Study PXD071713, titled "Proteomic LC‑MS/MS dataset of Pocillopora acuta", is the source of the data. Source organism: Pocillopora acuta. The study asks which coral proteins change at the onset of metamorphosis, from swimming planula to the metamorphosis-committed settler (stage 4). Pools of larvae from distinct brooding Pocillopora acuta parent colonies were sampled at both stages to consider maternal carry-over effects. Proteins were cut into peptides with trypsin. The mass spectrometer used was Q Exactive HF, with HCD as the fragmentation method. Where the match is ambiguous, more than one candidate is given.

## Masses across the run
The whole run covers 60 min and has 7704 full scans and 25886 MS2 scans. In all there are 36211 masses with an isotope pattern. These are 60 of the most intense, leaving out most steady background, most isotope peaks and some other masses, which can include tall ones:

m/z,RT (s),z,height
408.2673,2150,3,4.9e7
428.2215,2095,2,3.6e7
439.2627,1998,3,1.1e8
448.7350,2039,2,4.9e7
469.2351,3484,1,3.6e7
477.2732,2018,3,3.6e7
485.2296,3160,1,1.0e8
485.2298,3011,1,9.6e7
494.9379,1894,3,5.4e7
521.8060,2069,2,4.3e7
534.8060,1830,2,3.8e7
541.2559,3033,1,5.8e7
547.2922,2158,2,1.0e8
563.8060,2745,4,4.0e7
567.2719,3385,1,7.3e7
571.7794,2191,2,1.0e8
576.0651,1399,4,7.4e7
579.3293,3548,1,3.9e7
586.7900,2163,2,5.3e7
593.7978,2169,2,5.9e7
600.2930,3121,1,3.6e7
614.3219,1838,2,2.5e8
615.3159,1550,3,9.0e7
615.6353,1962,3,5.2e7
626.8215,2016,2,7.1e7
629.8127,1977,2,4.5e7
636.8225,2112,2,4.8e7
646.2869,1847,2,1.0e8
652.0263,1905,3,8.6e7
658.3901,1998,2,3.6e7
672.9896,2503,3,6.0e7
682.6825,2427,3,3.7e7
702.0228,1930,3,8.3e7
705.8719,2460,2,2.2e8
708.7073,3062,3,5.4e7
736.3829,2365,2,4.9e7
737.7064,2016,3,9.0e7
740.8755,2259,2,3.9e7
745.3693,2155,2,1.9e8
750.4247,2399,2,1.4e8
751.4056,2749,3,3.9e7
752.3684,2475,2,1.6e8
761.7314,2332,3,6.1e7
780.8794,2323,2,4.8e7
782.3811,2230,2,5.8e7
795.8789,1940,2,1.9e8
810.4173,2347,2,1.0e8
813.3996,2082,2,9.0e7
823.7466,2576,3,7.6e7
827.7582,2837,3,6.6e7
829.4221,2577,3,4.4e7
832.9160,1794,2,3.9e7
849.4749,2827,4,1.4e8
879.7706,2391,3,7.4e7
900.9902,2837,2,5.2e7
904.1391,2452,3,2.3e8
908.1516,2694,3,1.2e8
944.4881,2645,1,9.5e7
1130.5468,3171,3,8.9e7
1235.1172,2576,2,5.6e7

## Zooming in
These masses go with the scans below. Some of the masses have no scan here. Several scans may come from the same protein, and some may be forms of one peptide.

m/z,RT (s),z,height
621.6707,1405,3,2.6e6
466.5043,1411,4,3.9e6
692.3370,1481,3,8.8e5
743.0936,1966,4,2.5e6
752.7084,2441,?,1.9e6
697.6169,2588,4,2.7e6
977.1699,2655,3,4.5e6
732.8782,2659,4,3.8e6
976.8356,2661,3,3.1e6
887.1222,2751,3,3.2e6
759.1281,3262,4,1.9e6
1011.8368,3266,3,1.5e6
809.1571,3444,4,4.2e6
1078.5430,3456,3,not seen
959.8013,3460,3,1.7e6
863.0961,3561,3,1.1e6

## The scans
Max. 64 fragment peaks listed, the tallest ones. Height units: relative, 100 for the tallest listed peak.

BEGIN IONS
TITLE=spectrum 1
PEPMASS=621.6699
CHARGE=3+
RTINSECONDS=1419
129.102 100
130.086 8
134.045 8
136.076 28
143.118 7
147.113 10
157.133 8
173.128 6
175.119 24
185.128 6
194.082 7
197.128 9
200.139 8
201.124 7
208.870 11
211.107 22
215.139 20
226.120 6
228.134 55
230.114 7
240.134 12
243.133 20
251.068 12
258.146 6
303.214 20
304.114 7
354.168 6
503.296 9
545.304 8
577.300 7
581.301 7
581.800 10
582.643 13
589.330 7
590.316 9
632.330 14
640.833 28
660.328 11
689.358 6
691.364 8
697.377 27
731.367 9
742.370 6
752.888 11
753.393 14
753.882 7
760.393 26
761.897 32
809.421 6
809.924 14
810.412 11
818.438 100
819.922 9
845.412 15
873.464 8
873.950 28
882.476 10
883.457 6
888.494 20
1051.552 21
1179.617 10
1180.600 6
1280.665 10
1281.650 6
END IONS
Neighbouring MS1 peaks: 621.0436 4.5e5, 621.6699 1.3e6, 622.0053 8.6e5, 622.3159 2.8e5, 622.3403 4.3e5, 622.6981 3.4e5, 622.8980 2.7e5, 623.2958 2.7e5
Sequences that fit: {"VQLELTQYKQEAEKR": 0.99}
Matched peaks: 136.076: imm. Y | 175.119: y1 | 197.128: int(LT-18) | 200.139: a2 | 211.107: b2-17 | 215.139: int(LT) | 228.134: b2 | 230.114: int(TQ) | 240.134: int(EK-18) | 243.133: int(LE) | 258.146: int(EK) | 303.214: y2 | 503.296: y4 | 581.301: y9-18(2+) | 581.800: y9-17(2+) | 590.316: y9(2+) | 632.330: y5 | 640.833: y10(2+) | 697.377: y11(2+) | 752.888: y12-18(2+) | 753.393: y12-17(2+) | 760.393: y6 | 761.897: y12(2+) | 809.421: y13-18(2+) | 809.924: y13-17(2+) | 818.438: y13(2+) | 873.464: y14-18(2+) | 873.950: y14-17(2+) | 882.476: y14(2+) | 888.494: y7 | 1051.552: y8 | 1179.617: y9 | 1280.665: y10

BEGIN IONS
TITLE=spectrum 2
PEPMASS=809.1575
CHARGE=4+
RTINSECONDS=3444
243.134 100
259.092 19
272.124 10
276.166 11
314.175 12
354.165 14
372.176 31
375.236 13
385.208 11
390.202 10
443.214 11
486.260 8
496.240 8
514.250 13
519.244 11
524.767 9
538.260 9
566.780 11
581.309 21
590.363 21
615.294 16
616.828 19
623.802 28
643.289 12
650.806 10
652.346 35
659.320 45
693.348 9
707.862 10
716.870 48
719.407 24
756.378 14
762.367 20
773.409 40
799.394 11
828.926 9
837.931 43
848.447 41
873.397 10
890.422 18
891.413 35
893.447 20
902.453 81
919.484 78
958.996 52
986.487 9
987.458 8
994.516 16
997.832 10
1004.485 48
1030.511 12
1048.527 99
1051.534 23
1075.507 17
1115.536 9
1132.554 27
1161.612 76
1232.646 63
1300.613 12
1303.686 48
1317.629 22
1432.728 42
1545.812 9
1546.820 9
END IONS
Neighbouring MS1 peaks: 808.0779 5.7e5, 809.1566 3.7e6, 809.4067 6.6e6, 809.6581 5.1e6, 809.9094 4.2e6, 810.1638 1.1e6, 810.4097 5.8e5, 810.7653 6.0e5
Sequences that fit: {"LEFEKDELQNALEEIEAALEAEESKVTR": 0.99}
Matched peaks: 243.134: b2 | 259.092: int(EE) | 272.124: int(EAA) | 276.166: y2 | 354.165: int(LEE-18) | 372.176: int(LEE) | 375.236: y3 | 385.208: int(IEAA) | 390.202: b3 | 443.214: int(ALEE) | 519.244: b4 | 524.767: y9(2+) | 566.780: b9(2+) | 581.309: y10(2+) | 590.363: y5 | 615.294: b10-17(2+) | 616.828: y11(2+) | 623.802: b10(2+) | 650.806: b11-17(2+) | 652.346: y12(2+) | 659.320: b11(2+) | 707.862: y13-18(2+) | 716.870: y13(2+) | 719.407: y6 | 762.367: b6 | 773.409: y14(2+) | 828.926: y15-18(2+) | 837.931: y15(2+) | 848.447: y7 | 873.397: b7-18 | 891.413: b7 | 893.447: y16-18(2+) | 902.453: y16(2+) | 919.484: y8 | 958.996: y17(2+) | 986.487: b8-18 | 987.458: b8-17 | 994.516: y18(2+) | 997.832: y26(3+) | 1004.485: b8 | 1030.511: y9-18 | 1048.527: y9 | 1051.534: y19(2+) | 1115.536: b9-17 | 1132.554: b9 | 1161.612: y10 | 1232.646: y11 | 1300.613: b11-17 | 1303.686: y12 | 1317.629: b11 | 1432.728: y13 | 1545.812: y14 | 1546.820: y14 13C

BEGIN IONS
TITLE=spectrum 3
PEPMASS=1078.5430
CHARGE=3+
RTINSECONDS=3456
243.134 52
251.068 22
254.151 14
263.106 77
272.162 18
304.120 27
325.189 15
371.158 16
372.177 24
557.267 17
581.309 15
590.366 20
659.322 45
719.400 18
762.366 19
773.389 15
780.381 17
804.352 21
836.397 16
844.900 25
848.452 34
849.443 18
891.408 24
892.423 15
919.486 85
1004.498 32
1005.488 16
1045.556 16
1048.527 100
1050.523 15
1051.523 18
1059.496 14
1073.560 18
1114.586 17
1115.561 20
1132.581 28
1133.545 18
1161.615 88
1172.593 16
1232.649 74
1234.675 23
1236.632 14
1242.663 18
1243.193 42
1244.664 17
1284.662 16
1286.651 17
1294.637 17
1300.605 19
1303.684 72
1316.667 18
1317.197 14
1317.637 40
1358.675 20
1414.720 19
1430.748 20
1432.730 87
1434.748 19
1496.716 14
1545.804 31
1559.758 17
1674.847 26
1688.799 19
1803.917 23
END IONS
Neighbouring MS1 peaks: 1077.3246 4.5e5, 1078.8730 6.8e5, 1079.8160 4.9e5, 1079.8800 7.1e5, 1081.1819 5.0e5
Same neutral mass as scan 2, at another charge and at about the same time. Shared peaks include scan 2's y9, y10, y10(2+), y11, y12, y13, y14 and y19(2+).
Sequences that fit: {"LEFEKDELQNALEEIEAALEAEESKVTR": 0.99}
Matched peaks: 243.134: b2 | 372.177: int(LEE) | 581.309: y10(2+) | 590.366: y5 | 659.322: b11(2+) | 719.400: y6 | 762.366: b6 | 780.381: b13(2+) | 836.397: b14-17(2+) | 844.900: b14(2+) | 848.452: y7 | 891.408: b7 | 919.486: y8 | 1004.498: b8 | 1048.527: y9 | 1051.523: y19(2+) | 1115.561: y20(2+) | 1161.615: y10 | 1232.649: y11 | 1236.632: y22(2+) | 1286.651: y12-17 | 1300.605: b11-17 | 1303.684: y12 | 1317.637: b11 | 1414.720: y13-18 | 1432.730: y13 | 1545.804: y14 | 1559.758: b13 | 1674.847: y15 | 1688.799: b14 | 1803.917: y16

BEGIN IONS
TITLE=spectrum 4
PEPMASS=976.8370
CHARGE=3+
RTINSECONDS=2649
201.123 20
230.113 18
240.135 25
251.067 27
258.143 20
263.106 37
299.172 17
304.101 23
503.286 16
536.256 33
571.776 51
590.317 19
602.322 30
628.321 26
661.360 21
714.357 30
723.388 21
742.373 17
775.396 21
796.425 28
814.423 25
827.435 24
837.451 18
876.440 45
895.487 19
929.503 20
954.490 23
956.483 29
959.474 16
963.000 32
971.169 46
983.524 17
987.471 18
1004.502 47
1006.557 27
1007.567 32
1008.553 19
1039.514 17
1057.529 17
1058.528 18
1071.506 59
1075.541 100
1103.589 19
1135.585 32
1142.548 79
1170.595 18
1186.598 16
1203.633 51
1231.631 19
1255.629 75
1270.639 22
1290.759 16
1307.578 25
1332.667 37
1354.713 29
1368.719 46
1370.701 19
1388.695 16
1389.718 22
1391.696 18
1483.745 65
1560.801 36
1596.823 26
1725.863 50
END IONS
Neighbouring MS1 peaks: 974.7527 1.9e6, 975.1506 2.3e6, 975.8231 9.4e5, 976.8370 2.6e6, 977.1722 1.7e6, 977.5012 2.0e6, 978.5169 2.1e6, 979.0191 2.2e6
Sequences that fit: {"NRLNSELEDALIDLEKAQTNASNLEK": 0.99}
Matched peaks: 230.113: int(QT) | 258.143: y2-18 | 503.286: y4 | 536.256: b9(2+) | 571.776: b10(2+) | 590.317: y5 | 602.322: y11(2+) | 628.321: b11(2+) | 661.360: y6 | 714.357: b6 | 723.388: y13(2+) | 742.373: b13(2+) | 775.396: y7 | 827.435: b7 | 837.451: y15(2+) | 876.440: y8 | 929.503: y17(2+) | 954.490: b17-17(2+) | 956.483: b8 | 963.000: b17(2+) | 971.169: precursor-17(3+) | 987.471: y9-17 | 1004.502: y9 | 1057.529: y10-18 | 1058.528: y10-17 | 1071.506: b9 | 1075.541: y10 | 1142.548: b10 | 1186.598: y11-17 | 1203.633: y11 | 1255.629: b11 | 1270.639: b23(2+) | 1332.667: y12 | 1368.719: b12 | 1391.696: b25(2+) | 1483.745: b13 | 1560.801: y14 | 1596.823: b14 | 1725.863: b15

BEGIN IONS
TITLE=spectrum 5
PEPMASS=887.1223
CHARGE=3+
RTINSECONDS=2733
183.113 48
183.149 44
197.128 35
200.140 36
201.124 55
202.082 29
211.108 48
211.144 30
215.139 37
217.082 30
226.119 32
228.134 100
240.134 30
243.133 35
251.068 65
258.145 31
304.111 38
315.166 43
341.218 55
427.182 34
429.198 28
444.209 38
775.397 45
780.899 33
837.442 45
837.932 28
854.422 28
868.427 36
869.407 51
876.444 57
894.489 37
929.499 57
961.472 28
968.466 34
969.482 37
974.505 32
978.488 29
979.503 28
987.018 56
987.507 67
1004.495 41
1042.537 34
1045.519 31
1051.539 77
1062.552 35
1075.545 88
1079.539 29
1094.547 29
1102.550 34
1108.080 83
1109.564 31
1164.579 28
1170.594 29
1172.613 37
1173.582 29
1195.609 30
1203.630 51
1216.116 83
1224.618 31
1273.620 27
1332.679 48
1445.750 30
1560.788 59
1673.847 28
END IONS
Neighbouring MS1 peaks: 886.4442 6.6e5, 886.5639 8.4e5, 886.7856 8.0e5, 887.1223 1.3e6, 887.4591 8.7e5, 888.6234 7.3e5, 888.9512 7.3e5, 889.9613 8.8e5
Sequences that fit: {"LNSELEDALIDLEKAQTNASNLEK picked at isotope +1": 0.99}
Matched peaks: 200.140: a2 | 202.082: int(NS) | 211.108: b2-17 | 215.139: int(EL-28) | 217.082: int(SE) | 228.134: b2 | 243.133: int(EL) | 258.145: y2-18 | 315.166: b3 | 427.182: b4-17 | 429.198: int(LEDA) | 444.209: b4 | 775.397: y7 | 780.899: y14(2+) | 837.442: y15(2+) | 876.444: y8 | 929.499: y17(2+) | 968.466: b9-17 | 978.488: y18-17(2+) | 987.018: y18(2+) | 1004.495: y9 | 1042.537: y19-18(2+) | 1051.539: y19(2+) | 1075.545: y10 | 1108.080: y20(2+) | 1172.613: y21(2+) | 1203.630: y11 | 1216.116: y22(2+) | 1332.679: y12 | 1445.750: y13 | 1560.788: y14

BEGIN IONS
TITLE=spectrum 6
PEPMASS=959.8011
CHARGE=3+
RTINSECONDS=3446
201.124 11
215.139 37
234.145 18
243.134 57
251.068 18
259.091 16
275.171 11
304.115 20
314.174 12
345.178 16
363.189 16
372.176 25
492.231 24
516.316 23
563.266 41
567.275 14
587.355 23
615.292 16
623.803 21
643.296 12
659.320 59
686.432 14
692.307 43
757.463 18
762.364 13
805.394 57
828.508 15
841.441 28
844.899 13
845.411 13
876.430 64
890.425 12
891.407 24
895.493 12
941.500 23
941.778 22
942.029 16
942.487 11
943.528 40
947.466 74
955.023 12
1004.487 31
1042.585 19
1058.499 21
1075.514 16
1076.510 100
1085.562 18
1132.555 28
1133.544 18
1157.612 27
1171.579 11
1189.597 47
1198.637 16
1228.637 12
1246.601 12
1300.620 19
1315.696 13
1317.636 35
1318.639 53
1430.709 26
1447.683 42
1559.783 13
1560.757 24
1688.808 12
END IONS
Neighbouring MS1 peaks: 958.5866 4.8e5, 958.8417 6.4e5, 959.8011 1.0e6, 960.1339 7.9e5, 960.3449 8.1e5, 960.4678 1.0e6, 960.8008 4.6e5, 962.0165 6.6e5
Relative to scan 2, the neutral mass is about 356.22 Da lighter. The peaks in common include that scan's b2, b6, b7, b8, b9, b10(2+), b11 and b11(2+). Shifted by that mass: scan 2's y5 to 234.145 (y2 here), y6 to 363.189 (y3 here), y7 to 492.231 (y4 here), y8 to 563.266 (y5 here), y9 to 692.307 (y6 here).
Sequences that fit: {"LEFEKDELQNALEEIEAALEAEESK": 0.99}
Matched peaks: 215.139: a2 | 234.145: y2 | 243.134: b2 | 259.091: int(EE) | 345.178: y3-18 | 363.189: y3 | 372.176: int(LEE) | 492.231: y4 | 563.266: y5 | 615.292: b10-17(2+) | 623.803: b10(2+) | 659.320: b11(2+) | 692.307: y6 | 762.364: b6 | 805.394: y7 | 844.899: b14(2+) | 876.430: y8 | 891.407: b7 | 947.466: y9 | 1004.487: b8 | 1058.499: y19(2+) | 1076.510: y10 | 1132.555: b9 | 1171.579: y11-18 | 1189.597: y11 | 1246.601: b10 | 1300.620: b11-17 | 1317.636: b11 | 1318.639: y12 | 1430.709: b12 | 1447.683: y13 | 1559.783: b13 | 1560.757: y14 | 1688.808: b14

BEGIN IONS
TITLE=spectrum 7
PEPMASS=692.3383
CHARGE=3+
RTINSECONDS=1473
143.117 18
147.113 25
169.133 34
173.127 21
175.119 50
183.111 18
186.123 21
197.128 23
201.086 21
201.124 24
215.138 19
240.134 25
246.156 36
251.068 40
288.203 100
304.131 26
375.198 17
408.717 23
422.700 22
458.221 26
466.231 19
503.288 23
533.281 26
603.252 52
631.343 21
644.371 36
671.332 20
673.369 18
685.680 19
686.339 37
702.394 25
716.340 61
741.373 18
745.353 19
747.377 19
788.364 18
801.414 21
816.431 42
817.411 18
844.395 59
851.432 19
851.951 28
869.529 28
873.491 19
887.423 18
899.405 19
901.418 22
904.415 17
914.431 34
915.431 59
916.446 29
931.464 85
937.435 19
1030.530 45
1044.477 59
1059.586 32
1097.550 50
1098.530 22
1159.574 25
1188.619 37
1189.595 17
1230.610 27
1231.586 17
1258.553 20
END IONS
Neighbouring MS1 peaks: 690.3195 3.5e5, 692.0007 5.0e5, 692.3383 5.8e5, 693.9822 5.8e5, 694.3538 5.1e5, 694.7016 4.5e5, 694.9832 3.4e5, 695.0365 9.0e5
Sequences that fit: {"VRCDELQAEVDNAQKEAR picked at isotope +1": 0.90}
Matched peaks: 175.119: y1 | 201.086: int(AE) | 246.156: y2 | 375.198: y3 | 408.717: y7(2+) | 422.700: b7(2+) | 458.221: b8(2+) | 466.231: y8(2+) | 503.288: y4 | 603.252: b5 | 631.343: y5 | 671.332: y12-17(2+) | 686.339: precursor-17(3+) | 702.394: y6 | 716.340: b6 | 816.431: y7 | 844.395: b7 | 901.418: y16-17(2+) | 914.431: y8-17 | 915.431: b8 | 931.464: y8 | 1030.530: y9 | 1044.477: b9 | 1159.574: y10 | 1230.610: y11 | 1258.553: b11

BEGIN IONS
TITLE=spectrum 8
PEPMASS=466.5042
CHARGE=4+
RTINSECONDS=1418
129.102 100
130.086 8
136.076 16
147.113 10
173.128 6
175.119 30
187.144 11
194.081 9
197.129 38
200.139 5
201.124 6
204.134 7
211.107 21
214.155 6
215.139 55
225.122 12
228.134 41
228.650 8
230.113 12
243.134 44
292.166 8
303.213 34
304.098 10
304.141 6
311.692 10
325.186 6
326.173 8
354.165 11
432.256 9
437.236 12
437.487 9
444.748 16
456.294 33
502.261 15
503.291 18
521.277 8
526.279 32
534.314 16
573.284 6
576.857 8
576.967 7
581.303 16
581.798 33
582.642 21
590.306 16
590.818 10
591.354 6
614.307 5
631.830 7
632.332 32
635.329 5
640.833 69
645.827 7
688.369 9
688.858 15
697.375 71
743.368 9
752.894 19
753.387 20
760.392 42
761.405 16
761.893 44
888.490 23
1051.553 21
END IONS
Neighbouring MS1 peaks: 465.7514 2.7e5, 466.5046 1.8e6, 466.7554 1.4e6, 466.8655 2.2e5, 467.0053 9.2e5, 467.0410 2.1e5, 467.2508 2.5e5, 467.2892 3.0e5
Same neutral mass as scan 1, at another charge and at about the same time. Shared peaks include that scan's y5, y6, y7, y8, y9(2+), y10(2+), y11(2+) and y12(2+).
Sequences that fit: {"VQLELTQYKQEAEKR": 0.99}
Matched peaks: 136.076: imm. Y | 175.119: y1 | 187.144: int(LT-28) | 197.129: int(LT-18) | 200.139: a2 | 211.107: b2-17 | 215.139: int(LT) | 225.122: int(LE-18) | 228.134: b2 | 230.113: int(TQ) | 243.134: int(LE) | 292.166: int(YK) | 303.213: y2 | 432.256: y3 | 444.748: y7(2+) | 503.291: y4 | 526.279: y8(2+) | 581.303: y9-18(2+) | 581.798: y9-17(2+) | 590.306: y9(2+) | 631.830: y10-18(2+) | 632.332: y5 | 640.833: y10(2+) | 688.369: y11-18(2+) | 688.858: y11-17(2+) | 697.375: y11(2+) | 743.368: y6-17 | 752.894: y12-18(2+) | 753.387: y12-17(2+) | 760.392: y6 | 761.893: y12(2+) | 888.490: y7 | 1051.553: y8

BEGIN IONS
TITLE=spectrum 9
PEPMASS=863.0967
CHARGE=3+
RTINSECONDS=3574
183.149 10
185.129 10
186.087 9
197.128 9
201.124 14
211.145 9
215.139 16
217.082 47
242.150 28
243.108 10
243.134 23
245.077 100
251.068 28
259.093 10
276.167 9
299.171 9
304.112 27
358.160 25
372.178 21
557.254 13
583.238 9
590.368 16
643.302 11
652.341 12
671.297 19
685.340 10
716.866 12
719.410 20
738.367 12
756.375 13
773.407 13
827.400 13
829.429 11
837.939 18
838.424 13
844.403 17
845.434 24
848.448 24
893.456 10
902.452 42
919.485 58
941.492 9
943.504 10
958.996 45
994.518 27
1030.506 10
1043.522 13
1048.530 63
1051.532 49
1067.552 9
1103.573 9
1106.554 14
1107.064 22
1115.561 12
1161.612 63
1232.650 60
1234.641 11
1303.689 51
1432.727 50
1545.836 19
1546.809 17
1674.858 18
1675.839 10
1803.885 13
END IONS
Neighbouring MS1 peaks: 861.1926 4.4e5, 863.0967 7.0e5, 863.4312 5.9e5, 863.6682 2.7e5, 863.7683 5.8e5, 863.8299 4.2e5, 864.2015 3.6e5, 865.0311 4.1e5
Compared with scan 2, this peptide measures about 646.33 Da lighter. The peaks in common include that scan's y13(2+), y14, y14(2+), y15(2+), y16(2+), y17(2+), y18(2+) and y19(2+). Shifted by that mass: scan 2's b7 to 245.077 (b2 here), b8 to 358.160 (b3 here), b11 to 671.297 (b6 here).
Sequences that fit: {"DELQNALEEIEAALEAEESKVTR": 0.99}
Matched peaks: 185.129: int(AL) | 186.087: int(NA) | 201.124: int(VT) | 215.139: int(EL-28) | 217.082: a2 | 242.150: int(LQ) | 243.108: int(QN) | 243.134: int(EL) | 245.077: b2 | 259.093: int(EE) | 276.167: y2 | 299.171: int(NAL) | 358.160: b3 | 372.178: int(LEE) | 583.238: b5-17 | 590.368: y5 | 643.302: a6 | 652.341: y12(2+) | 671.297: b6 | 716.866: y13(2+) | 719.410: y6 | 773.407: y14(2+) | 829.429: y15-17(2+) | 837.939: y15(2+) | 848.448: y7 | 893.456: y16-18(2+) | 902.452: y16(2+) | 919.485: y8 | 958.996: y17(2+) | 994.518: y18(2+) | 1030.506: y9-18 | 1048.530: y9 | 1051.532: y19(2+) | 1106.554: y20-18(2+) | 1107.064: y20-17(2+) | 1115.561: y20(2+) | 1161.612: y10 | 1232.650: y11 | 1303.689: y12 | 1432.727: y13 | 1545.836: y14 | 1674.858: y15 | 1803.885: y16

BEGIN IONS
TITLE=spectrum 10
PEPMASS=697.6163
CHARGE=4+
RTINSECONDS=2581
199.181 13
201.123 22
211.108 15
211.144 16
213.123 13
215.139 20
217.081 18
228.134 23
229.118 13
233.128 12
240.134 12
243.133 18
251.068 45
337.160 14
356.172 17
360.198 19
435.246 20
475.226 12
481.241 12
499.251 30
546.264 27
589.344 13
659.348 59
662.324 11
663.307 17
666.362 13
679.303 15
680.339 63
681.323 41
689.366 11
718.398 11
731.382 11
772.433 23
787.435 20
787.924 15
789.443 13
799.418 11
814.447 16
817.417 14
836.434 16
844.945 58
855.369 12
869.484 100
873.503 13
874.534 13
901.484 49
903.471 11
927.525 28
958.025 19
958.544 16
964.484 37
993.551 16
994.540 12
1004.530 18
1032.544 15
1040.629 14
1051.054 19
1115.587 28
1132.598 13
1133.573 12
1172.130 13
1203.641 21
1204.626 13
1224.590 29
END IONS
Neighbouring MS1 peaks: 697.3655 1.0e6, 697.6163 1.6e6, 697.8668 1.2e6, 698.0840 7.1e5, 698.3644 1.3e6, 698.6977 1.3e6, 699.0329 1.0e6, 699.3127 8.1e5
Sequences that fit: {"LNSELEDALIDLEKAQTNASNLEKK picked at isotope +1": 0.98}
Matched peaks: 211.108: b2-17 | 228.134: b2 | 666.362: y12(2+) | 718.398: y6 | 772.433: y7-17 | 787.435: y14(2+) | 789.443: y7 | 836.434: y15-17(2+) | 844.945: y15(2+) | 855.369: b8-17 | 901.484: y16(2+) | 958.025: y17(2+) | 993.551: y18(2+) | 1004.530: y9 | 1051.054: y19(2+) | 1115.587: y20(2+) | 1132.598: y10 | 1172.130: y21(2+) | 1203.641: y11

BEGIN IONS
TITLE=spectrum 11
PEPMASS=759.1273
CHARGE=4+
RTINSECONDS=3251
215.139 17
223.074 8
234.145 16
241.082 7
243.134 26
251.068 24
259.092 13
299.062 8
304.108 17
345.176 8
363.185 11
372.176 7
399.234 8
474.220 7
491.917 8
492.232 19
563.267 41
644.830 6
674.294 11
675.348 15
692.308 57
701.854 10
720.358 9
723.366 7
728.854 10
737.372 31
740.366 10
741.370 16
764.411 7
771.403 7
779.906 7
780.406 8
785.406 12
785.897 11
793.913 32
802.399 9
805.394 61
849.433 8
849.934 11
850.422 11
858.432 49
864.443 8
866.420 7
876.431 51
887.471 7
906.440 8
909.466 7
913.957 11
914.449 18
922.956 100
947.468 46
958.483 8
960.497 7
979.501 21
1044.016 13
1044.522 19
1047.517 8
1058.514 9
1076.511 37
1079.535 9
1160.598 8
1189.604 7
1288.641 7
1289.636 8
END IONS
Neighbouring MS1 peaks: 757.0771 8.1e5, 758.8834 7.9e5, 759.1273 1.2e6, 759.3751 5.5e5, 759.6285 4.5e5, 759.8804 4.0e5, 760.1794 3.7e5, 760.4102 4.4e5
Compared with scan 6, the neutral mass is about 156.10 Da heavier. Recurring here: scan 6's y5, y6, y7, y8, y9, y10, y11 and y19(2+). Moved by the same mass, divided by the ion's charge: that scan's b2 to 399.234 (b3 here), b7 to 1047.517 (b8 here), b8 to 1160.598 (b9 here), b9 to 1288.641 (b10 here), b10(2+) to 701.854 (b11(2+) here).
Sequences that fit: {"RLEFEKDELQNALEEIEAALEAEESK": 0.99}
Matched peaks: 215.139: int(LE-28) | 234.145: y2 | 241.082: int(EE-18) | 243.134: int(LE) | 259.092: int(EE) | 345.176: y3-18 | 363.185: y3 | 372.176: int(LEE) | 399.234: b3 | 474.220: y4-18 | 491.917: b12(3+) | 492.232: y4 | 563.267: y5 | 644.830: b10(2+) | 674.294: y6-18 | 675.348: b5 | 692.308: y6 | 701.854: b11(2+) | 728.854: b12-17(2+) | 737.372: b12(2+) | 785.406: b13-17(2+) | 793.913: b13(2+) | 805.394: y7 | 849.433: b14-18(2+) | 849.934: b14-18(2+) 13C | 858.432: b14(2+) | 876.431: y8 | 913.957: b15-18(2+) | 914.449: b15-17(2+) | 922.956: b15(2+) | 947.468: y9 | 979.501: b16(2+) | 1044.016: b17(2+) | 1044.522: b17(2+) 13C | 1047.517: b8 | 1058.514: y19(2+) | 1076.511: y10 | 1079.535: b18(2+) | 1160.598: b9 | 1189.604: y11 | 1288.641: b10 | 1289.636: b10 13C

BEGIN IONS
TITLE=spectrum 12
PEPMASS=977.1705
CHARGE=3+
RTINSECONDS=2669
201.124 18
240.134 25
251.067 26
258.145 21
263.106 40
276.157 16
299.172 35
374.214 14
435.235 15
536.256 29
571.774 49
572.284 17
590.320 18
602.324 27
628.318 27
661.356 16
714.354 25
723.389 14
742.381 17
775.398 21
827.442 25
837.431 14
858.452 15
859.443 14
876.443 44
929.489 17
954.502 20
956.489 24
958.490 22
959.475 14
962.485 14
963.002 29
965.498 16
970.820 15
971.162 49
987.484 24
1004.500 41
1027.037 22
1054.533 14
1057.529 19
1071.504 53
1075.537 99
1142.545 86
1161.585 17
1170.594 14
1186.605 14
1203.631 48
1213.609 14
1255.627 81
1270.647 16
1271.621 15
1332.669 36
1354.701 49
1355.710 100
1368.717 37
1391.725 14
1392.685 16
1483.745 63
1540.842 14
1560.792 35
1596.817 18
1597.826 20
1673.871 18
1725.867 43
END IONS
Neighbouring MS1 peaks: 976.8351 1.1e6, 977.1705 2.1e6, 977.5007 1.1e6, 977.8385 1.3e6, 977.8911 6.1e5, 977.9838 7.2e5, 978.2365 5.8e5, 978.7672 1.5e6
Sequences that fit: {"NRLNSELEDALIDLEKAQTNASNLEK picked at isotope +1": 0.99}
Matched peaks: 258.145: y2-18 | 276.157: y2 | 536.256: b9(2+) | 571.774: b10(2+) | 590.320: y5 | 602.324: y11(2+) | 628.318: b11(2+) | 661.356: y6 | 714.354: b6 | 723.389: y13(2+) | 742.381: b13(2+) | 775.398: y7 | 827.442: b7 | 837.431: y15(2+) | 876.443: y8 | 929.489: y17(2+) | 954.502: b17-17(2+) | 956.489: b8 | 963.002: b17(2+) | 970.820: precursor-18(3+) | 971.162: precursor-17(3+) | 987.484: y9-17 | 1004.500: y9 | 1027.037: b18(2+) | 1057.529: y10-18 | 1071.504: b9 | 1075.537: y10 | 1142.545: b10 | 1161.585: b21-17(2+) | 1186.605: y11-17 | 1203.631: y11 | 1213.609: b22(2+) | 1255.627: b11 | 1270.647: b23(2+) | 1332.669: y12 | 1368.717: b12 | 1483.745: b13 | 1560.792: y14 | 1596.817: b14 | 1597.826: b14 13C | 1673.871: y15 | 1725.867: b15

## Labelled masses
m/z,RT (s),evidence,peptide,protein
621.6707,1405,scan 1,VQLELTQYKQEAEKR,Myosin motor domain-containing protein (A0A3M6UH47)
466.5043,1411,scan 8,VQLELTQYKQEAEKR,Myosin motor domain-containing protein (A0A3M6UH47)
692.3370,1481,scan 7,VRCDELQAEVDNAQKEAR picked at isotope +1,Myosin motor domain-containing protein (A0A3M6UH47)
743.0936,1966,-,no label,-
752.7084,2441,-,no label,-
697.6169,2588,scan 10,LNSELEDALIDLEKAQTNASNLEKK picked at isotope +1,Myosin motor domain-containing protein (A0A3M6UH47)
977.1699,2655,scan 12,NRLNSELEDALIDLEKAQTNASNLEK picked at isotope +1,Myosin motor domain-containing protein (A0A3M6UH47)
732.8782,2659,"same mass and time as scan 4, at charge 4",NRLNSELEDALIDLEKAQTNASNLEK,Myosin motor domain-containing protein (A0A3M6UH47)
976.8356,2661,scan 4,NRLNSELEDALIDLEKAQTNASNLEK,Myosin motor domain-containing protein (A0A3M6UH47)
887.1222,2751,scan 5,LNSELEDALIDLEKAQTNASNLEK picked at isotope +1,Myosin motor domain-containing protein (A0A3M6UH47)
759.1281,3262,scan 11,RLEFEKDELQNALEEIEAALEAEESK,Myosin motor domain-containing protein (A0A3M6UH47)
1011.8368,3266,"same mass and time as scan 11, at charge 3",RLEFEKDELQNALEEIEAALEAEESK,Myosin motor domain-containing protein (A0A3M6UH47)
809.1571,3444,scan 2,LEFEKDELQNALEEIEAALEAEESKVTR,Myosin motor domain-containing protein (A0A3M6UH47)
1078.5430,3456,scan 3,LEFEKDELQNALEEIEAALEAEESKVTR,Myosin motor domain-containing protein (A0A3M6UH47)
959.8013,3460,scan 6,LEFEKDELQNALEEIEAALEAEESK,Myosin motor domain-containing protein (A0A3M6UH47)
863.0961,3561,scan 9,DELQNALEEIEAALEAEESKVTR,Myosin motor domain-containing protein (A0A3M6UH47)

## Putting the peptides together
- Scans 1, 2, 3, 4, 5, 6, 7, 8, 9, 10, 11 and 12: 9 peptides of Myosin motor domain-containing protein (pdam_00004233, A0A3M6UH47, Pocillopora damicornis). These scans cover residues 1405-1431, 1444-1461 and 1518-1561 of its 1980 residues.